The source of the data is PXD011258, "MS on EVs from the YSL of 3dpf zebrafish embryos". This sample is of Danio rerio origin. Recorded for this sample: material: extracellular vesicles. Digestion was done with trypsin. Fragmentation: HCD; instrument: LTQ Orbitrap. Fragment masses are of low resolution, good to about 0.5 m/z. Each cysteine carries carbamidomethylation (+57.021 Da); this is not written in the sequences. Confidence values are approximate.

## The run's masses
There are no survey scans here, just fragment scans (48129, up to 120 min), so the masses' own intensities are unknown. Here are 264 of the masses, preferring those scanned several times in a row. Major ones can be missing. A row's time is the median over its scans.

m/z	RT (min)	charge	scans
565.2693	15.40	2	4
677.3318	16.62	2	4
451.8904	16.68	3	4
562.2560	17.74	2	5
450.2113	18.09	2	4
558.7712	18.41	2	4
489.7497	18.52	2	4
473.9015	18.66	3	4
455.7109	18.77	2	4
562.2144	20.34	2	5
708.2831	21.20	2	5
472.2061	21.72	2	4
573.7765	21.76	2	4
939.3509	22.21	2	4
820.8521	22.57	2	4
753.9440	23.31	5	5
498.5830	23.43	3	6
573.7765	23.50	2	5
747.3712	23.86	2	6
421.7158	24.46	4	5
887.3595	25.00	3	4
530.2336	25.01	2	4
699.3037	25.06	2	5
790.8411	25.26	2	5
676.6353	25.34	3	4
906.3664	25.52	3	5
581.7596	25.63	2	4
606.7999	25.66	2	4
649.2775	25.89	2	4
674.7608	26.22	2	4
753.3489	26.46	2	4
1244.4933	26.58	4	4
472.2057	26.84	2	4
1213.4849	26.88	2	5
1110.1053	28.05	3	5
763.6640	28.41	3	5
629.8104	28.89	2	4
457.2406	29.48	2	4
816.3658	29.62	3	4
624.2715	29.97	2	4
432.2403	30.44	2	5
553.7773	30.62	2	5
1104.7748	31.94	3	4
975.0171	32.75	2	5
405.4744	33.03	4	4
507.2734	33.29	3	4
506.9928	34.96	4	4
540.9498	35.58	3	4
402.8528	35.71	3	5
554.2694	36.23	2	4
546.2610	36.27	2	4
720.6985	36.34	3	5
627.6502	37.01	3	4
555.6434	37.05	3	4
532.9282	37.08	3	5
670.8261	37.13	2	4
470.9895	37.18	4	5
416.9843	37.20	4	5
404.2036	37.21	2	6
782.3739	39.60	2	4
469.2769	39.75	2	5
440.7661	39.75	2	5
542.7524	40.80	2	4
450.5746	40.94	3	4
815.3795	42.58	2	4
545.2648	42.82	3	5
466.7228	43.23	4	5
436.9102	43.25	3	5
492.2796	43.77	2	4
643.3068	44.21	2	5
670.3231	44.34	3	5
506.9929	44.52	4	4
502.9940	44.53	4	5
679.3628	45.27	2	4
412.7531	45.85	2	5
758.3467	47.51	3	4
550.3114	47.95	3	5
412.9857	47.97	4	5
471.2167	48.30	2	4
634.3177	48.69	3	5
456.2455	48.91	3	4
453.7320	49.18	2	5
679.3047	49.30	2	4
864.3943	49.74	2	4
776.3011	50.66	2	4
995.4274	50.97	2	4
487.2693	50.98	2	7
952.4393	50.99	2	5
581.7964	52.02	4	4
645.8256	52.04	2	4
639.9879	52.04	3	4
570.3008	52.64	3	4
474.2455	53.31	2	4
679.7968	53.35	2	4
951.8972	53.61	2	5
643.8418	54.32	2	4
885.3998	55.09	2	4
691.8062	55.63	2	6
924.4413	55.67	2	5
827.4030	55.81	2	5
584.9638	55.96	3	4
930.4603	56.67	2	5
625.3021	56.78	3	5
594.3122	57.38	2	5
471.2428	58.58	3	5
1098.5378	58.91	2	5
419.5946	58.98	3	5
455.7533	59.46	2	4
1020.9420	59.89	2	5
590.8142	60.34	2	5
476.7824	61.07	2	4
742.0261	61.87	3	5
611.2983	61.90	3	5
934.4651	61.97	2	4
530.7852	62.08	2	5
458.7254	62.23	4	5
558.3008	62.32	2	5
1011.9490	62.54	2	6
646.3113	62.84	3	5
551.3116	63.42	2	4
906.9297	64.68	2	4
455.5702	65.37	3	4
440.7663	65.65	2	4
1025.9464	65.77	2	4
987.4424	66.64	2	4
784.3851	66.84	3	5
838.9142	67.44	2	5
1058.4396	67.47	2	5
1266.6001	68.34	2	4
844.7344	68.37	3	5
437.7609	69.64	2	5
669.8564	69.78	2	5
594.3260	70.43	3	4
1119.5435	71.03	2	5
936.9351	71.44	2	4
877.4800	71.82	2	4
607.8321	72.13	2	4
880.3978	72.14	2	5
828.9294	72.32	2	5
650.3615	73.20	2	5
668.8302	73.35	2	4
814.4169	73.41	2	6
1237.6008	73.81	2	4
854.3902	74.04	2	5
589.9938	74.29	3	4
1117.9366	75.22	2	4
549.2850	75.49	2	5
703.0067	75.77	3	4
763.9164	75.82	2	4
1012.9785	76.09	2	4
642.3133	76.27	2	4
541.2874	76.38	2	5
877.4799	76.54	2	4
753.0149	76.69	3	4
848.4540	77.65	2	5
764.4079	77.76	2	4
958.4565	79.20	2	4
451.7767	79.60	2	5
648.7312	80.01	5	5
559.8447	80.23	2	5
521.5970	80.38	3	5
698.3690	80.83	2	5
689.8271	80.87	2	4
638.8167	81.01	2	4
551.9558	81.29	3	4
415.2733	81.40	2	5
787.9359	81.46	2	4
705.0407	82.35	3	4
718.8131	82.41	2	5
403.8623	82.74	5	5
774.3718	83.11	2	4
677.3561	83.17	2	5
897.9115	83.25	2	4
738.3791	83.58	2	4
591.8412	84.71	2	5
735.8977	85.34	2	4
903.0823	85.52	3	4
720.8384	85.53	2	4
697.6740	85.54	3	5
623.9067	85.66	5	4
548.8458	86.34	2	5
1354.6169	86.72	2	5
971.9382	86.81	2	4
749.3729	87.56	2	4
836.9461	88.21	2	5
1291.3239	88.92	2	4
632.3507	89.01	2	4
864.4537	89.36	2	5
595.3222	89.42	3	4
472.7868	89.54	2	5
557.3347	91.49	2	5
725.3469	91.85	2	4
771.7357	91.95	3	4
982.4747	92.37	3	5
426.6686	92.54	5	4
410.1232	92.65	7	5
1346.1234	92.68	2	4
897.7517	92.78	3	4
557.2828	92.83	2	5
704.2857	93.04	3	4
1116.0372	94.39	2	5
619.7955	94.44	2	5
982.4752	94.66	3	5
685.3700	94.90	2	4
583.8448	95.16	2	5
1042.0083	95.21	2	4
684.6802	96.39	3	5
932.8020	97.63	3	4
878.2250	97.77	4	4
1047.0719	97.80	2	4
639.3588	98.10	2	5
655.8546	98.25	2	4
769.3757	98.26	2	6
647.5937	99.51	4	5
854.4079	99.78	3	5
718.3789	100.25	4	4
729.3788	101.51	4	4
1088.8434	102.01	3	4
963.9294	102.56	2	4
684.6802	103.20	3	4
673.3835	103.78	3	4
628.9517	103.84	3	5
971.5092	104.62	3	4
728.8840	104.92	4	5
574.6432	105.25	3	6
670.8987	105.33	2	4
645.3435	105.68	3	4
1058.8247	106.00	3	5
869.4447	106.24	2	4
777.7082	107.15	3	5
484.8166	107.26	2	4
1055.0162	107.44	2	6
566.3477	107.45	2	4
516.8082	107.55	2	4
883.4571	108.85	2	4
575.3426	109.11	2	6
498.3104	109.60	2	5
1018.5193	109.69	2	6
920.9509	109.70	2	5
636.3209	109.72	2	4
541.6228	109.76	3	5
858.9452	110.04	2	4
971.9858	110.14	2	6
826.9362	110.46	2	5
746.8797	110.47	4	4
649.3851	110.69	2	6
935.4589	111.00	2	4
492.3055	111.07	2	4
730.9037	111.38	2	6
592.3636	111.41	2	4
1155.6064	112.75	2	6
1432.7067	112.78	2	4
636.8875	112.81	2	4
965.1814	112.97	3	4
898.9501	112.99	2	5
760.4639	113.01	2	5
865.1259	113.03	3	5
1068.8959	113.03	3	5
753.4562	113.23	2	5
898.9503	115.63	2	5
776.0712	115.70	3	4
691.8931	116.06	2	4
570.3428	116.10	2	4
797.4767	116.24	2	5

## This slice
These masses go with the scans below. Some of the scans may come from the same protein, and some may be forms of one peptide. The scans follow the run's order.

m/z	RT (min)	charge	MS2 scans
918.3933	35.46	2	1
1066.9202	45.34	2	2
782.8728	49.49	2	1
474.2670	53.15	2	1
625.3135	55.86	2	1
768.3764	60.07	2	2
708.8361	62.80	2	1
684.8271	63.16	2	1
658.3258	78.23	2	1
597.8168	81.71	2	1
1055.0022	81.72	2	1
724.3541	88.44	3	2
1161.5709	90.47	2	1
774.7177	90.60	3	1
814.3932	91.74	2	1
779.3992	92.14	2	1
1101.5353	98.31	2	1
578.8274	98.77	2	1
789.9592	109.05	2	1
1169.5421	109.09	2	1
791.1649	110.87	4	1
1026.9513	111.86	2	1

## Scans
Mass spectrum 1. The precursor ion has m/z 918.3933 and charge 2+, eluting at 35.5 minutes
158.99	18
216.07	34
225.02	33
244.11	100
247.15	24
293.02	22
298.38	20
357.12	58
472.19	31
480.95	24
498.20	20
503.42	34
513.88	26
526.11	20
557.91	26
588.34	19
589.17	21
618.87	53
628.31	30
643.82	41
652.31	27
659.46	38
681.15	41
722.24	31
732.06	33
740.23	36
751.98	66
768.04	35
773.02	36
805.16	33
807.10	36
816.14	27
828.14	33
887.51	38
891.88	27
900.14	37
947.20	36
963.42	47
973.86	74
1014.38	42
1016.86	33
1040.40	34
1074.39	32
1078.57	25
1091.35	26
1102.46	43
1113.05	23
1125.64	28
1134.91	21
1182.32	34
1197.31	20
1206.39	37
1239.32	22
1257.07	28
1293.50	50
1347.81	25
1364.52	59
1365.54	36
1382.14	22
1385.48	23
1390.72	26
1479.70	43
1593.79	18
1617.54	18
Interpretation: NELDASDQDTEDENIK
Estimated probability: 99%
Protein: FRAS1-related extracellular matrix protein 3 precursor (frem3, B6IDE8)
Fragment ions: 216.07: a2 | 244.11: b2 | 357.12: b3 | 472.19: b4 | 503.42: y4 | 526.11: b5-NH3 | 740.23: y13(2+) | 963.42: y8 | 1091.35: y9 | 1206.39: y10 | 1293.50: y11 | 1364.52: y12 | 1365.54: y12 M+1 | 1479.70: y13

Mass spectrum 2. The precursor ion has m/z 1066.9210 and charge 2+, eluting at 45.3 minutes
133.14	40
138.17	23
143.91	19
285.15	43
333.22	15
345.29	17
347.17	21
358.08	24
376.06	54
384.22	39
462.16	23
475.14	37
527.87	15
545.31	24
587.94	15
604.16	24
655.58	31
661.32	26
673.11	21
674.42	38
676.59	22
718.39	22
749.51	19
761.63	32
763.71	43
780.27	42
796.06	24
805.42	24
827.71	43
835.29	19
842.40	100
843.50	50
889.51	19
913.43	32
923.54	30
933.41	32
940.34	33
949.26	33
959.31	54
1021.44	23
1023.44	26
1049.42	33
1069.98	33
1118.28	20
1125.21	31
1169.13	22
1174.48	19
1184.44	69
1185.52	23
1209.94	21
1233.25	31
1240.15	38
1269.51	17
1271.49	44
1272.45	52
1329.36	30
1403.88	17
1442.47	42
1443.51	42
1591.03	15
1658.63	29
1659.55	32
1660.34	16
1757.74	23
Interpretation: NTCVSEGNSPFCCSADEAK
Estimated probability: 99%
Protein: inorganic diphosphatase (ppa1b, Q568N9)
Fragment ions: 347.17: y3 | 358.08: b3-H2O | 376.06: b3 | 462.16: y4 | 475.14: b4 | 673.11: b6-H2O | 780.27: y7 | 940.34: y8 | 949.26: b9 | 959.31: y17(2+) | 1184.44: y10 | 1185.52: y10 M+1 | 1271.49: y11 | 1442.47: y13 | 1443.51: y13 M+1 | 1658.63: y15 | 1659.55: y15 M+1 | 1757.74: y16

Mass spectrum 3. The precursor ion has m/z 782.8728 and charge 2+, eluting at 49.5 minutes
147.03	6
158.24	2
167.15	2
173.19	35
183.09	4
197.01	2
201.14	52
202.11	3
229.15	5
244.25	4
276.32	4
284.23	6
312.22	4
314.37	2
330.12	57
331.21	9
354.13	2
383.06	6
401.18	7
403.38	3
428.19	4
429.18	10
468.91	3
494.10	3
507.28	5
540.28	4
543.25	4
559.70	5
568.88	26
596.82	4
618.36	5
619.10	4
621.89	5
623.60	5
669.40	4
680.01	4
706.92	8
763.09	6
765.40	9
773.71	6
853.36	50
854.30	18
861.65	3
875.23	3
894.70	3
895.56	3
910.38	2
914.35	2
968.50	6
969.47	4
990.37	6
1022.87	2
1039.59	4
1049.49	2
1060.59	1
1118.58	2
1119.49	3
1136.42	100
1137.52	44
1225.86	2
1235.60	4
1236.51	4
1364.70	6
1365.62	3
Interpretation: TVEVPADPSETYEK
Estimated probability: 99%
Protein: Signal peptide peptidase-like 2A isoform X1 (zgc:123258, A0AC58HUJ1)
Fragment ions: 147.03: y1 | 173.19: a2 | 183.09: b2-H2O | 201.14: b2 | 312.22: b3-H2O | 330.12: b3 | 401.18: a4 | 429.18: b4 | 540.28: y4 | 568.88: y10(2+) | 618.36: y11(2+) | 669.40: y5 | 853.36: y7 | 854.30: y7 M+1 | 968.50: y8 | 969.47: y8 M+1 | 1119.49: y10-NH3 | 1136.42: y10 | 1137.52: y10 M+1 | 1235.60: y11 | 1364.70: y12 | 1365.62: y12 M+1

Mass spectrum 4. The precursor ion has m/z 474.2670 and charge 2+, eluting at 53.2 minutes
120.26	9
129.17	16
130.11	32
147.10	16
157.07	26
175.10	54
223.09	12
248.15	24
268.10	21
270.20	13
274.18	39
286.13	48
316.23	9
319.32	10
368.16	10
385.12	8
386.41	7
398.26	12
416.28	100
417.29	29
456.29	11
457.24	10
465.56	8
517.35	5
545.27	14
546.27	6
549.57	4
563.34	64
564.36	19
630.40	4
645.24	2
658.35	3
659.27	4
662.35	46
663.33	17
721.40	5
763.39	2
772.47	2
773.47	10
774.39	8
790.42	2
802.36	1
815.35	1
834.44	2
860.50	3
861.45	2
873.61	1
Interpretation: SSQKDKVR
Estimated probability: 70%
Alternative assignments: RQNM(+15.99)KVR (confidence 25%)
More than one peptide fits the precursor and some of the fragments.
Protein: DCN1-like protein 2a isoform X1 (dcun1d2a, A0AC58GD41), if the peptide is right
Fragment ions for the leading candidate: 147.10: a2 | 157.07: b2-H2O or y1-H2O | 175.10: y1 or b2 | 274.18: y2 | 286.13: b3-NH3 | 517.35: y4 | 546.27: b5 | 773.47: y6 or b7 | 860.50: y7 | 861.45: y7 M+1

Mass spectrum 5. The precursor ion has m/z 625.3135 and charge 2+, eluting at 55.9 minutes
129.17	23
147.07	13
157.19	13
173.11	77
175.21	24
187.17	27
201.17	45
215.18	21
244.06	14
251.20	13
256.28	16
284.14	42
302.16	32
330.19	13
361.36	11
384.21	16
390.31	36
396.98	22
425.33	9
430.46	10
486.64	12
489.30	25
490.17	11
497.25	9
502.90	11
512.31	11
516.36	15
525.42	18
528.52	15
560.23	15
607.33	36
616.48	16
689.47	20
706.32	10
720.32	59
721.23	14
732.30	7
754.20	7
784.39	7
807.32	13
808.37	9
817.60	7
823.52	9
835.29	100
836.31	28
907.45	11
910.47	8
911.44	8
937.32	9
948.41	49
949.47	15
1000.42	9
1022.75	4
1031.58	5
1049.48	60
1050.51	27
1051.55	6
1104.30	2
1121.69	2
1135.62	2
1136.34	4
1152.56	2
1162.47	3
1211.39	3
Interpretation: SLTLDCAVGSAR
Estimated probability: 99%
Protein: Integrin alpha-7 isoform X1 (itga7, A0AC58GRA4)
Fragment ions: 157.19: y1-H2O | 173.11: a2 | 175.21: y1 | 201.17: b2 | 284.14: b3-H2O | 302.16: b3 | 390.31: y4 | 489.30: y5 | 490.17: y5 M+1 | 512.31: b5-H2O | 516.36: y10-H2O(2+) | 525.42: y10(2+) | 560.23: y6 | 616.48: p-H2O(2+) | 720.32: y7 | 721.23: y7 M+1 | 835.29: y8 | 836.31: y8 M+1 | 948.41: y9 | 949.47: y9 M+1 | 1031.58: y10-H2O | 1049.48: y10 | 1050.51: y10 M+1 | 1162.47: y11

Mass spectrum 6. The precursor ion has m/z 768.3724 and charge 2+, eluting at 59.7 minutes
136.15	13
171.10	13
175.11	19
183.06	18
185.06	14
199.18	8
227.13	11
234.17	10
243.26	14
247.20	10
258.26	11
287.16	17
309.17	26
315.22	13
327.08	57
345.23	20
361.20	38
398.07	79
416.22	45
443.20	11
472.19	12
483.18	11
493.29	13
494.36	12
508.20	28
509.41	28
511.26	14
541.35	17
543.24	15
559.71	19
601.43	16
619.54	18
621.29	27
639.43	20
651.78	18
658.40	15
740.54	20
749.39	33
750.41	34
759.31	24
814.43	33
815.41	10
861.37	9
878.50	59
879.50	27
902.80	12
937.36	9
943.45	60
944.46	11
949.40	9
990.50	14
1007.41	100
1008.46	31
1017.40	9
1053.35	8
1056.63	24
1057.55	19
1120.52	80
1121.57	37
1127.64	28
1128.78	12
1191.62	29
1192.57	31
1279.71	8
Interpretation: ESQALEEQLM(+15.99)SVR
Estimated probability: 99%
Protein: Uncharacterized protein LOC327541 (fi16e01, F1Q9S3)
Fragment ions: 175.11: y1 | 199.18: b2-H2O | 327.08: b3-H2O | 345.23: b3 | 361.20: y3 | 398.07: b4-H2O | 416.22: b4 | 508.20: y4 | 511.26: b5-H2O | 621.29: y5 | 658.40: b6 | 749.39: y6 | 861.37: y7-NH3 | 878.50: y7 | 879.50: y7 M+1 | 1007.41: y8 | 1008.46: y8 M+1 | 1120.52: y9 | 1121.57: y9 M+1 | 1191.62: y10

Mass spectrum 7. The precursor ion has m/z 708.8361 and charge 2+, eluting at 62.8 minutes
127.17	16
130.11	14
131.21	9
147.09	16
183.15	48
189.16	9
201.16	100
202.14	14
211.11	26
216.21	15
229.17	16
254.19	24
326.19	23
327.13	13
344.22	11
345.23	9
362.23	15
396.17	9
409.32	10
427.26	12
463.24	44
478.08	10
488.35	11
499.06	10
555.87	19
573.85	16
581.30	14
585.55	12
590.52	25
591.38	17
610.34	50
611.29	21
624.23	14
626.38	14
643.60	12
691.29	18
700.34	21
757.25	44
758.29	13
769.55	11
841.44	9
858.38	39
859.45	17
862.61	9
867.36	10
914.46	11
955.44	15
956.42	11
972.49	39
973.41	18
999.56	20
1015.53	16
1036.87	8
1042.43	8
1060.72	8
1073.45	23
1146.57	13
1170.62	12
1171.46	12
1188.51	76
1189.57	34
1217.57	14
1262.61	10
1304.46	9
Interpretation: EVDTNTFFTNTK
Estimated probability: 99%
Protein: FRAS1-related extracellular matrix protein 3 precursor (frem3, B6IDE8)
Fragment ions: 130.11: y1-NH3 | 147.09: y1 | 201.16: a2 | 211.11: b2-H2O | 229.17: b2 | 326.19: b3-H2O | 344.22: b3 or y3-H2O | 362.23: y3 | 427.26: b4-H2O | 463.24: y4 | 610.34: y5 | 611.29: y5 M+1 | 757.25: y6 | 758.29: y6 M+1 | 858.38: y7 | 859.45: y7 M+1 | 955.44: y8-NH3 | 956.42: y8-NH3 M+1 | 972.49: y8 | 973.41: y8 M+1 | 1073.45: y9 | 1188.51: y10 | 1189.57: y10 M+1

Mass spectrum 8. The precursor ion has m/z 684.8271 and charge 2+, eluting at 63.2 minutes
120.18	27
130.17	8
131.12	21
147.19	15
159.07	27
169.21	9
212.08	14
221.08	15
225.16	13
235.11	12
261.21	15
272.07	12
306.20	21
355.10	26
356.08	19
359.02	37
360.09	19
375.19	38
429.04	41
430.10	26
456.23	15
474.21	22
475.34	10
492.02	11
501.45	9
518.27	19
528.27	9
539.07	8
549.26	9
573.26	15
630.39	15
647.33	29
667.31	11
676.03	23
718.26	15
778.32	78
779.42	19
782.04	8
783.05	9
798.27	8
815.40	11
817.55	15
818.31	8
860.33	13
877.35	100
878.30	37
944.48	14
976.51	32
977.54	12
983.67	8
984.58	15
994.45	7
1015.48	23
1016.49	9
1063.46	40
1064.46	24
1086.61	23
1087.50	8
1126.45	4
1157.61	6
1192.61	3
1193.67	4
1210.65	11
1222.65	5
Interpretation: SAFSVVMEENQK
Estimated probability: 99%
Protein: Cation-dependent mannose-6-phosphate receptor (m6pr, Q6P032)
Fragment ions: 120.18: imm(F) | 131.12: a2 | 147.19: y1 | 159.07: b2 | 306.20: b3 | 375.19: b4-H2O | 474.21: b5-H2O | 518.27: y4 | 573.26: b6-H2O | 647.33: y5 | 676.03: p-H2O(2+) | 778.32: y6 | 779.42: y6 M+1 | 877.35: y7 | 878.30: y7 M+1 | 976.51: y8 | 977.54: y8 M+1 | 1063.46: y9 | 1064.46: y9 M+1 | 1192.61: y10-H2O | 1193.67: y10-NH3 | 1210.65: y10 | 1222.65: b11

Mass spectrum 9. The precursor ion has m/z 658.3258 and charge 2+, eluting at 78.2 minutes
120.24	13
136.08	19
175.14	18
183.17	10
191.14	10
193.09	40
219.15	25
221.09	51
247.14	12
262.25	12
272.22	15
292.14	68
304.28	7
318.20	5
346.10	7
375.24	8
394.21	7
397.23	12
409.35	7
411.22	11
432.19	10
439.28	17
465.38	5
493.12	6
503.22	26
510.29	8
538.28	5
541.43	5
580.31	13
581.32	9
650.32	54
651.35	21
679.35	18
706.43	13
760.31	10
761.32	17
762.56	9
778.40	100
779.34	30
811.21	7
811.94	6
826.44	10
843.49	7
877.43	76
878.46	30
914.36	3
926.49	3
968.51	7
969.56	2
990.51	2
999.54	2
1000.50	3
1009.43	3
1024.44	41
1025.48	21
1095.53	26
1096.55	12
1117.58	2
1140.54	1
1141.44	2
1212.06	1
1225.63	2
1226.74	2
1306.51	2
Interpretation: GYAFVQFAQER
Estimated probability: 99%
Protein: Heterogeneous nuclear ribonucleoproteins C1/C2 isoform X1 (hnrnpc, A0AB32TXW0)
Fragment ions: 120.24: imm(F) | 136.08: imm(Y) | 175.14: y1 | 193.09: a2 | 221.09: b2 | 292.14: b3 | 304.28: y2 | 411.22: a4 | 432.19: y3 | 439.28: b4 | 503.22: y4 | 510.29: a5 | 538.28: b5 | 650.32: y5 | 651.35: y5 M+1 | 760.31: y6-H2O | 761.32: y6-NH3 | 778.40: y6 | 779.34: y6 M+1 | 877.43: y7 | 878.46: y7 M+1 | 1024.44: y8 | 1025.48: y8 M+1 | 1095.53: y9 | 1096.55: y9 M+1 | 1141.44: b10

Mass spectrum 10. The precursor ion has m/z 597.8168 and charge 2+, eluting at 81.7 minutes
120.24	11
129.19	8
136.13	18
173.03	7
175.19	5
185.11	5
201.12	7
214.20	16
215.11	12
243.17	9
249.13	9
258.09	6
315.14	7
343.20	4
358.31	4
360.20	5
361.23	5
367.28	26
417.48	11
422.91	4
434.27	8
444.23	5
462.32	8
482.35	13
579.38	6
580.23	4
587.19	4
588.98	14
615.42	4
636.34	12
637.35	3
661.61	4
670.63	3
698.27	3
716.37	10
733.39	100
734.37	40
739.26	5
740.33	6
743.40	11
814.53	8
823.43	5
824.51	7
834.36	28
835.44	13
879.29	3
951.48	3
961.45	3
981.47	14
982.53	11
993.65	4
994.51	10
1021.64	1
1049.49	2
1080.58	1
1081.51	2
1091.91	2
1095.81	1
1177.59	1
Interpretation: GGVFTPGSVFAR
Estimated probability: 99%
Protein: Saccharopine dehydrogenase-like oxidoreductase (sccpdhb, Q5XJV1)
Fragment ions: 120.24: imm(F) | 175.19: y1 | 214.20: b3 | 343.20: b4-H2O | 361.23: b4 | 367.28: y7(2+) | 434.27: a5 | 444.23: b5-H2O | 462.32: b5 | 482.35: y9-H2O(2+) | 579.38: y5 | 588.98: p-H2O(2+) | 636.34: y6 | 637.35: y6 M+1 | 716.37: y7-NH3 | 733.39: y7 | 734.37: y7 M+1 | 834.36: y8 | 835.44: y8 M+1 | 981.47: y9 | 982.53: y9 M+1 | 1080.58: y10

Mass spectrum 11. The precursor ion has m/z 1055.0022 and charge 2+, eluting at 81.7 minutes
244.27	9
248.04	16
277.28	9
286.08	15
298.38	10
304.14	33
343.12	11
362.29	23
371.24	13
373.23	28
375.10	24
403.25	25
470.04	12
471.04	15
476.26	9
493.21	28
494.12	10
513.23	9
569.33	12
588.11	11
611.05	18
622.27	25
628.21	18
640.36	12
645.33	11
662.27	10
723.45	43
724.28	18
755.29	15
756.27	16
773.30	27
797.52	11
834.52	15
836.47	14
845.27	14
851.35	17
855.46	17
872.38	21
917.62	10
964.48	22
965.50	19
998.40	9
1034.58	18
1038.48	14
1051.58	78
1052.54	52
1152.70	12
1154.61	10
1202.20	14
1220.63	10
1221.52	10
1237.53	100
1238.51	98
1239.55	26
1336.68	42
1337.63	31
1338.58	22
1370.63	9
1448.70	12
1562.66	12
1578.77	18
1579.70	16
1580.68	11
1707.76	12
Interpretation: STDVQNQVWSLQTEMNTK
Estimated probability: 99%
Protein: Uncharacterized protein LOC327541 (fi16e01, F1Q9S3)
Fragment ions: 248.04: y2 | 286.08: b3-H2O | 304.14: b3 | 362.29: y3 | 375.10: a4 | 403.25: b4 | 476.26: y4-NH3 | 493.21: y4 | 494.12: y4 M+1 | 513.23: b5-H2O | 622.27: y5 | 628.21: b6-NH3 | 645.33: b6 | 723.45: y6 | 724.28: y6 M+1 | 755.29: b7-H2O | 756.27: b7-NH3 | 773.30: b7 | 851.35: y7 | 855.46: b8-NH3 | 872.38: b8 | 964.48: y8 | 1051.58: y9 | 1052.54: y9 M+1 | 1237.53: y10 | 1238.51: y10 M+1 | 1336.68: y11 | 1337.63: y11 M+1 | 1578.77: y13 | 1579.70: y13 M+1

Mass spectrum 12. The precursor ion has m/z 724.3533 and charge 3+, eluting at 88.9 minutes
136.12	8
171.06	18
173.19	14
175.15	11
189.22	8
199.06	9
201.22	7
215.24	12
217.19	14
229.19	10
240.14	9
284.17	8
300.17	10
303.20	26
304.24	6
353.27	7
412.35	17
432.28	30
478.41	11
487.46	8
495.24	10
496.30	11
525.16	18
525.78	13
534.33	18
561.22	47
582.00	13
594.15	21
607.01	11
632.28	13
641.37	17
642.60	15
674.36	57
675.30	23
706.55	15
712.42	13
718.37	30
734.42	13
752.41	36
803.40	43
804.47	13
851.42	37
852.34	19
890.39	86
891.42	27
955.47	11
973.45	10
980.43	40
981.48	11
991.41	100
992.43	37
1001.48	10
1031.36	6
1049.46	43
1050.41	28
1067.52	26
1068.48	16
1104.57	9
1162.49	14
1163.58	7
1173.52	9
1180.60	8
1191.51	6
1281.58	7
Interpretation: LDEHVSAVESLTSELEEQR
Estimated probability: 99%
Protein: Uncharacterized protein LOC327541 (fi16e01, F1Q9S3)
Fragment ions: 175.15: y1 | 201.22: a2 | 229.19: b2 | 303.20: y2 | 432.28: y3 | 495.24: b4 | 496.30: y8(2+) | 534.33: b10(2+) | 561.22: y4 | 582.00: b11-H2O(2+) | 594.15: b5 | 632.28: b12-H2O(2+) | 641.37: b12(2+) | 674.36: y5 | 675.30: y5 M+1 | 718.37: p-H2O(3+) | 734.42: b7-H2O | 752.41: b7 | 803.40: y6 | 804.47: y6 M+1 | 851.42: b8 | 852.34: b8 M+1 | 890.39: y7 | 891.42: y7 M+1 | 973.45: y8-H2O | 980.43: b9 | 981.48: b9 M+1 | 991.41: y8 | 992.43: y8 M+1 | 1049.46: b10-H2O | 1050.41: b10-H2O M+1 | 1067.52: b10 | 1068.48: b10 M+1 | 1104.57: y9 | 1180.60: b11 | 1191.51: y10 | 1281.58: b12

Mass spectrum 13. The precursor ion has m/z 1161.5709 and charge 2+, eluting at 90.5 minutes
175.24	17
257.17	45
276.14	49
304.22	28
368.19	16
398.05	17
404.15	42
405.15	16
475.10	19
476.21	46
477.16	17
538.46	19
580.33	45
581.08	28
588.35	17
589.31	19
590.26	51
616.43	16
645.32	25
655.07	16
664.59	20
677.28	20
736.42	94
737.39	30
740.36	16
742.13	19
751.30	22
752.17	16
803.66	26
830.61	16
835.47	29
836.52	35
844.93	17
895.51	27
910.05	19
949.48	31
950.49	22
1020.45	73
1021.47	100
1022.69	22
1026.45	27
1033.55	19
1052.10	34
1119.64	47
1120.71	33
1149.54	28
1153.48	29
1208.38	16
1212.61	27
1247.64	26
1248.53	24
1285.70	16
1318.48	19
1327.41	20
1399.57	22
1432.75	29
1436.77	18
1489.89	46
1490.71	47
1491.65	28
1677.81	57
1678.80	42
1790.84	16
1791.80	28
Interpretation: FQQQLGMGNAQVANVGVFEER
Estimated probability: 99%
Protein: Uncharacterized protein LOC327541 (fi16e01, F1Q9S3)
Fragment ions: 175.24: y1 | 276.14: b2 | 304.22: y2 | 404.15: b3 | 580.33: y4 | 645.32: b5 | 736.42: y6 | 737.39: y6 M+1 | 830.61: y16-H2O(2+) | 835.47: y7 | 949.48: y8 | 950.49: y8 M+1 | 1020.45: y9 | 1119.64: y10 | 1120.71: y10 M+1 | 1247.64: y11 | 1248.53: y11 M+1 | 1285.70: b12-NH3 | 1432.75: y13 | 1489.89: y14 | 1490.71: y14 M+1 | 1677.81: y16 | 1678.80: y16 M+1 | 1790.84: y17

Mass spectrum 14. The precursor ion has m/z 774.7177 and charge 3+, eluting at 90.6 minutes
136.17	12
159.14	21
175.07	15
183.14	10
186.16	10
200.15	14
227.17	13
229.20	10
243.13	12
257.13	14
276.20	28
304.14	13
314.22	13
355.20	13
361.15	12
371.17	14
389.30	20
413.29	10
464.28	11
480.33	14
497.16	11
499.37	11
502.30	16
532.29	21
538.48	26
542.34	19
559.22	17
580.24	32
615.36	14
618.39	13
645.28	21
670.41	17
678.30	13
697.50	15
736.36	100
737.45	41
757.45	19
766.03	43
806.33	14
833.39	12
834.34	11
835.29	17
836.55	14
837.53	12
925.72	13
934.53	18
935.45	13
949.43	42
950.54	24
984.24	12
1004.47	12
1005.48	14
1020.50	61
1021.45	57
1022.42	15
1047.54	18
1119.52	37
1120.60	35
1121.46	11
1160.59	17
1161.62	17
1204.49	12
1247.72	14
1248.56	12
Same neutral mass as scan 13, in a different charge state and at about the same time. Shared peaks include that scan's y2, y4, y6, y7, y8, y9, y10 and y11.
Interpretation: FQQQLGMGNAQVANVGVFEER
Estimated probability: 99%
Protein: Uncharacterized protein LOC327541 (fi16e01, F1Q9S3)
Fragment ions: 175.07: y1 | 276.20: b2 | 304.14: y2 | 532.29: b4 | 538.48: b10(2+) | 580.24: y4 | 645.28: b5 | 678.30: b13-H2O(2+) | 736.36: y6 | 737.45: y6 M+1 | 833.39: b7 | 835.29: y7 | 949.43: y8 | 950.54: y8 M+1 | 1004.47: b9 | 1020.50: y9 | 1119.52: y10 | 1247.72: y11 | 1248.56: y11 M+1

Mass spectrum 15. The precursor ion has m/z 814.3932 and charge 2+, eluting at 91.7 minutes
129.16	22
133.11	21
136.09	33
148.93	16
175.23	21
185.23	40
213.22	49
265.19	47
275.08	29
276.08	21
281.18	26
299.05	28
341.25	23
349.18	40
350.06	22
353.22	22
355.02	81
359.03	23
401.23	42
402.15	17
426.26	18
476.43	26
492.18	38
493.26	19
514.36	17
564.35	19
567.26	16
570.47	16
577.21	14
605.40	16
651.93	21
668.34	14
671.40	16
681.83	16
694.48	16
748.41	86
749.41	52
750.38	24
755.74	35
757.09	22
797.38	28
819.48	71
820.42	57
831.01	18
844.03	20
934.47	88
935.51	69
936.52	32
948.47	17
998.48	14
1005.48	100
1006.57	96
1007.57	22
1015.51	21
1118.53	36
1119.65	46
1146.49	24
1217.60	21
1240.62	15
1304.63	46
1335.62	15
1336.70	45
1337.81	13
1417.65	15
Interpretation: EYGCLADAPSLLYR
Estimated probability: 99%
Protein: FRAS1-related extracellular matrix protein 3 precursor (frem3, B6IDE8)
Fragment ions: 136.09: imm(Y) | 175.23: y1 | 265.19: a2 | 275.08: b2-H2O | 492.18: b4-H2O | 564.35: y4 | 668.34: y12(2+) | 748.41: y6 | 749.41: y6 M+1 | 819.48: y7 | 934.47: y8 | 1005.48: y9 | 1118.53: y10 | 1335.62: y12

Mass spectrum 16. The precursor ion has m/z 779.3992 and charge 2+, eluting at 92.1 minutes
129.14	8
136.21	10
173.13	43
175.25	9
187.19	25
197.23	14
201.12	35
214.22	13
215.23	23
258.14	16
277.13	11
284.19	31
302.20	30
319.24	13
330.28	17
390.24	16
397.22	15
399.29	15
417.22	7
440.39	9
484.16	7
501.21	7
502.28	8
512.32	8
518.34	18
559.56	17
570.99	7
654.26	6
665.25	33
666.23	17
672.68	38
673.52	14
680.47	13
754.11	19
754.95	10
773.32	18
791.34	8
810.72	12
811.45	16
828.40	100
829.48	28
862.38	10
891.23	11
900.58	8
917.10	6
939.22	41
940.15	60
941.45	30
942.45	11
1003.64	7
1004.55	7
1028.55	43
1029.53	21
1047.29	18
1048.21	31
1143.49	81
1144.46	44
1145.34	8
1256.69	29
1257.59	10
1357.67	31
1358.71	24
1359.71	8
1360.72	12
Interpretation: SITLDSIYFQAGSR
Estimated probability: 99%
Protein: FRAS1-related extracellular matrix protein 3 precursor (frem3, B6IDE8)
Fragment ions: 136.21: imm(Y) | 173.13: a2 | 175.25: y1 | 201.12: b2 | 284.19: b3-H2O | 302.20: b3 | 319.24: y3 | 390.24: y4 | 397.22: b4-H2O | 501.21: y5-NH3 | 502.28: a5 | 512.32: b5-H2O | 518.34: y5 | 665.25: y6 | 666.23: y6 M+1 | 811.45: y7-NH3 | 828.40: y7 | 829.48: y7 M+1 | 941.45: y8 | 942.45: y8 M+1 | 1028.55: y9 | 1029.53: y9 M+1 | 1143.49: y10 | 1144.46: y10 M+1 | 1256.69: y11 | 1257.59: y11 M+1 | 1357.67: y12 | 1358.71: y12 M+1

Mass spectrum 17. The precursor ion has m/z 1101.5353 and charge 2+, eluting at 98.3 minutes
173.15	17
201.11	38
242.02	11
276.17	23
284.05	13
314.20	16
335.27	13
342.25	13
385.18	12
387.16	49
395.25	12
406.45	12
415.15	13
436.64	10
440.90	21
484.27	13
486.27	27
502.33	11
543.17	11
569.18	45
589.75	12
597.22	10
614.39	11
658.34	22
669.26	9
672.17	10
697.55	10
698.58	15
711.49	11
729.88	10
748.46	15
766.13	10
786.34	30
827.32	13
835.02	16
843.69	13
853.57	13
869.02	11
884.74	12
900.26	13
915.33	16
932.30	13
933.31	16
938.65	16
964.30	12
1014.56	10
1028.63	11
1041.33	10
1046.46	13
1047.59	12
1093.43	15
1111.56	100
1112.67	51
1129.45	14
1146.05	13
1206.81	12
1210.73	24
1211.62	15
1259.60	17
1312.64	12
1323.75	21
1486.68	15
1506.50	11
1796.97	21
Interpretation: unknown

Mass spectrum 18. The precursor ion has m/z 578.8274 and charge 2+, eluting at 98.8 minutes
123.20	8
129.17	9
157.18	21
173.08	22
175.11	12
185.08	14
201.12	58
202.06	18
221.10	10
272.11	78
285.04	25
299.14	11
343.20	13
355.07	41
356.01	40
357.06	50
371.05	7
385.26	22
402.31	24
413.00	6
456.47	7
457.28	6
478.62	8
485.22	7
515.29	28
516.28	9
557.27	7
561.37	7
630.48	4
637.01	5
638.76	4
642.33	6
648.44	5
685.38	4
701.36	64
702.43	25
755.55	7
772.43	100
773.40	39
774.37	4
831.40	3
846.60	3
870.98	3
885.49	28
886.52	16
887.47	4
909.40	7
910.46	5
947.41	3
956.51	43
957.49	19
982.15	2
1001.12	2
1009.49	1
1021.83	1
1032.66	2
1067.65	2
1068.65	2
Interpretation: AEAIAWLLNR
Estimated probability: 99%
Protein: Anoctamin-10 (ano10, Q4V8U5)
Fragment ions: 157.18: y1-H2O | 173.08: a2 | 175.11: y1 | 201.12: b2 | 272.11: b3 | 385.26: b4 | 402.31: y3 | 515.29: y4 | 516.28: y4 M+1 | 642.33: b6 | 701.36: y5 | 702.43: y5 M+1 | 772.43: y6 | 773.40: y6 M+1 | 885.49: y7 | 886.52: y7 M+1 | 956.51: y8 | 957.49: y8 M+1 | 1067.65: y9-H2O | 1068.65: y9-NH3

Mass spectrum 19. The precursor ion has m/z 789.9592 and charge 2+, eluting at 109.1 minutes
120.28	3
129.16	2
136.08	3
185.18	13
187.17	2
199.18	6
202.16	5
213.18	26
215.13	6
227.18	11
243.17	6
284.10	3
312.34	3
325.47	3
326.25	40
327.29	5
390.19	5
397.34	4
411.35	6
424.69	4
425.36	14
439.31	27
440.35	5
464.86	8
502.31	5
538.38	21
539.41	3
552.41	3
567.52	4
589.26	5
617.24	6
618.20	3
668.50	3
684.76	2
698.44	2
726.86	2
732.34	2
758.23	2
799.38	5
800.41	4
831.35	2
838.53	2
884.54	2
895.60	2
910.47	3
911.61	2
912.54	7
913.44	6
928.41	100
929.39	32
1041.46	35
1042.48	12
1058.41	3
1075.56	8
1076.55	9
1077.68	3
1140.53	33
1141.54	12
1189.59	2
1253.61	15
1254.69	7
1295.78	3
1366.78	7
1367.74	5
Interpretation: VIIIVIPVDDETPR
Estimated probability: 99%
Protein: FRAS1-related extracellular matrix protein 3 precursor (frem3, B6IDE8)
Fragment ions: 185.18: a2 | 213.18: b2 | 326.25: b3 | 411.35: a4 | 439.31: b4 | 440.35: b4 M+1 | 464.86: y8(2+) | 502.31: y4 | 538.38: b5 | 539.41: b5 M+1 | 617.24: y5 | 618.20: y5 M+1 | 732.34: y6 | 831.35: y7 | 910.47: y8-H2O | 928.41: y8 | 929.39: y8 M+1 | 1041.46: y9 | 1042.48: y9 M+1 | 1077.68: b10 | 1140.53: y10 | 1141.54: y10 M+1 | 1253.61: y11 | 1254.69: y11 M+1 | 1366.78: y12 | 1367.74: y12 M+1

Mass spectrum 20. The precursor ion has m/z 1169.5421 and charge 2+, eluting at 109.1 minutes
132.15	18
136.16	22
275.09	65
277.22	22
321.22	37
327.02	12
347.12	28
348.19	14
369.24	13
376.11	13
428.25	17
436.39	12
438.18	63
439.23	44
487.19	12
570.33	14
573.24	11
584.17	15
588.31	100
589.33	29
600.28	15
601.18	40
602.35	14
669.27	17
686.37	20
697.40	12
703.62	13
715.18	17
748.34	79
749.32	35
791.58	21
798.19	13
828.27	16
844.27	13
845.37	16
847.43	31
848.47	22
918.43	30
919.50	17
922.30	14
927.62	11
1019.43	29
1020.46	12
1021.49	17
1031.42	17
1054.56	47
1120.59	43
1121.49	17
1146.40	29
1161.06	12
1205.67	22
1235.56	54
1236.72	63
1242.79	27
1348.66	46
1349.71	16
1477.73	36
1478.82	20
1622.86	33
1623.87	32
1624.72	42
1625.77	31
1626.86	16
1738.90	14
Interpretation: NCYYLFELDTTAVCPAVSSK
Estimated probability: 99%
Protein: Cation-dependent mannose-6-phosphate receptor (m6pr, Q6P032)
Fragment ions: 136.16: imm(Y) | 275.09: b2 | 321.22: y3 | 438.18: b3 | 570.33: y6-H2O | 573.24: a4 | 584.17: b4-NH3 | 588.31: y6 | 589.33: y6 M+1 | 601.18: b4 | 602.35: b4 M+1 | 686.37: a5 | 748.34: y7 | 749.32: y7 M+1 | 844.27: b6-NH3 | 847.43: y8 | 918.43: y9 | 919.50: y9 M+1 | 1019.43: y10 | 1020.46: y10 M+1 | 1120.59: y11 | 1121.49: y11 M+1 | 1235.56: y12 | 1348.66: y13 | 1349.71: y13 M+1 | 1477.73: y14 | 1478.82: y14 M+1 | 1624.72: y15 | 1625.77: y15 M+1

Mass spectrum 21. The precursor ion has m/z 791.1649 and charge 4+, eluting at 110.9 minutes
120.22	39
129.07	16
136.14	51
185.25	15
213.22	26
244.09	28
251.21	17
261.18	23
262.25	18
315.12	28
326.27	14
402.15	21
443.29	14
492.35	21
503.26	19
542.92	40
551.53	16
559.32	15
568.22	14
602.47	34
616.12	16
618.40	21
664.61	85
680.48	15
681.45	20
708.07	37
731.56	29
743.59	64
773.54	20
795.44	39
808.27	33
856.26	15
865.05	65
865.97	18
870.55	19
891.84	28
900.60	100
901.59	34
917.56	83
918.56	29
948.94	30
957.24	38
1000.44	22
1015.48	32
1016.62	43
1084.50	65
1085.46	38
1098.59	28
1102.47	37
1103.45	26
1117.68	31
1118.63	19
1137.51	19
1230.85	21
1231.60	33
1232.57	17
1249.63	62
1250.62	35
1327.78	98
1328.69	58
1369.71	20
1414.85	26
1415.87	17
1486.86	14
Interpretation: LHLQSTDYGSFLANEASPLTVSVIDDKLK
Estimated probability: 99%
Protein: V-type proton ATPase subunit d 1 (atp6v0d1, Q6PGV1)
Fragment ions: 120.22: imm(F) | 129.07: y1-H2O | 136.14: imm(Y) | 251.21: b2 | 492.35: b4 | 503.26: y4 | 559.32: y10(2+) | 616.12: y11(2+) | 618.40: y5 | 664.61: y12(2+) | 680.48: b6 | 708.07: y13(2+) | 731.56: y6 | 743.59: y14(2+) | 795.44: b7 | 808.27: y15(2+) | 865.05: y16(2+) | 900.60: y17(2+) | 917.56: y8 | 918.56: y8 M+1 | 957.24: y18(2+) | 1015.48: b9 | 1016.62: y9 | 1084.50: b10-H2O | 1085.46: b10-H2O M+1 | 1102.47: b10 or y21(2+) | 1117.68: y10 | 1118.63: y10 M+1 | 1230.85: y11 | 1231.60: b11-H2O | 1249.63: b11 | 1250.62: b11 M+1 | 1327.78: y12 | 1328.69: y12 M+1 | 1414.85: y13 | 1415.87: y13 M+1

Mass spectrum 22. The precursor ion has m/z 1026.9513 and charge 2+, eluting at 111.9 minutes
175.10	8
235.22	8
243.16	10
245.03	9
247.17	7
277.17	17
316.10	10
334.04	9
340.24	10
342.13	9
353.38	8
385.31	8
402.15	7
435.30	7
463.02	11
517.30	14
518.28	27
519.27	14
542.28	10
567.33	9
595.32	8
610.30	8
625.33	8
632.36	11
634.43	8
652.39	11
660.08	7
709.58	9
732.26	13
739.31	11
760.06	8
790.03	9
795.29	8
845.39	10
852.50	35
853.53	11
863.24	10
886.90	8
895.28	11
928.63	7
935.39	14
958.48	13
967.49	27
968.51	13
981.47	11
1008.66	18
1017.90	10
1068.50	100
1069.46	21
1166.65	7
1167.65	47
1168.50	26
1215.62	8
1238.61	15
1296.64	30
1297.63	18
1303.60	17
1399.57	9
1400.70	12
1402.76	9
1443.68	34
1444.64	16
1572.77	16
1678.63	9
Interpretation: MDSFEFEVTDGYNPVFR
Estimated probability: 99%
Protein: FRAS1-related extracellular matrix protein 3 precursor (frem3, B6IDE8)
Fragment ions: 175.10: y1 | 247.17: b2 | 316.10: b3-H2O | 334.04: b3 | 518.28: y4 | 610.30: b5 | 632.36: y5 | 739.31: b6-H2O | 795.29: y6 | 852.50: y7 | 853.53: y7 M+1 | 967.49: y8 | 968.51: y8 M+1 | 1017.90: p-H2O(2+) | 1068.50: y9 | 1069.46: y9 M+1 | 1167.65: y10 | 1168.50: y10 M+1 | 1296.64: y11 | 1297.63: y11 M+1 | 1443.68: y12 | 1444.64: y12 M+1 | 1572.77: y13

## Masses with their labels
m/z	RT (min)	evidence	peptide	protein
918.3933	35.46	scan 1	NELDASDQDTEDENIK	frem3
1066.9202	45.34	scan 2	NTCVSEGNSPFCCSADEAK	ppa1b
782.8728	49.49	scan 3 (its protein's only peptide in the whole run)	TVEVPADPSETYEK	Signal peptide peptidase-like 2A isoform X1 (A0AC58HUJ1) (rests on one peptide)
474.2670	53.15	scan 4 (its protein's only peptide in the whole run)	SSQKDKVR (uncertain)	dcun1d2a, if the peptide is right (rests on one peptide)
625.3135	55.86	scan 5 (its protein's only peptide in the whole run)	SLTLDCAVGSAR	itga7 (rests on one peptide)
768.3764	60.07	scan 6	ESQALEEQLM(+15.99)SVR	fi16e01
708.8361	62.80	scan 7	EVDTNTFFTNTK	frem3
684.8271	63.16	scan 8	SAFSVVMEENQK	m6pr
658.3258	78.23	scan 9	GYAFVQFAQER	hnrnpc
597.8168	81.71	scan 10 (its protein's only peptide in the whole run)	GGVFTPGSVFAR	sccpdhb (rests on one peptide)
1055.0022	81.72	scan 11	STDVQNQVWSLQTEMNTK	fi16e01
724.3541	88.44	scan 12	LDEHVSAVESLTSELEEQR	fi16e01
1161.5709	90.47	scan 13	FQQQLGMGNAQVANVGVFEER	fi16e01
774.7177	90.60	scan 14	FQQQLGMGNAQVANVGVFEER	fi16e01
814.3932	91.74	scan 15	EYGCLADAPSLLYR	frem3
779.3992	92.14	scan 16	SITLDSIYFQAGSR	frem3
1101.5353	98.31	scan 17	unlabelled	-
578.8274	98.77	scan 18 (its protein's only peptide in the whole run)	AEAIAWLLNR	ano10 (rests on one peptide)
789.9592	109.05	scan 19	VIIIVIPVDDETPR	frem3
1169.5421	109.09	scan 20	NCYYLFELDTTAVCPAVSSK	m6pr
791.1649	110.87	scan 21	LHLQSTDYGSFLANEASPLTVSVIDDKLK	atp6v0d1
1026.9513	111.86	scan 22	MDSFEFEVTDGYNPVFR	frem3

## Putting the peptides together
- Scans 1, 7, 15, 16, 19 and 22: 6 peptides of FRAS1-related extracellular matrix protein 3 precursor (frem3, B6IDE8). These scans cover residues 801-816, 1243-1256, 1456-1472, 2404-2429 and 2888-2901 of its 3127 residues.
- Scans 6, 11, 12, 13 and 14: 4 peptides of Uncharacterized protein LOC327541 (fi16e01, F1Q9S3). These scans cover residues 78-98, 125-142, 202-220 and 258-270 of its 612 residues.
- Scans 8 and 20: 2 peptides of Cation-dependent mannose-6-phosphate receptor (m6pr, Q6P032). These scans cover residues 139-150 and 153-172 of its 265 residues.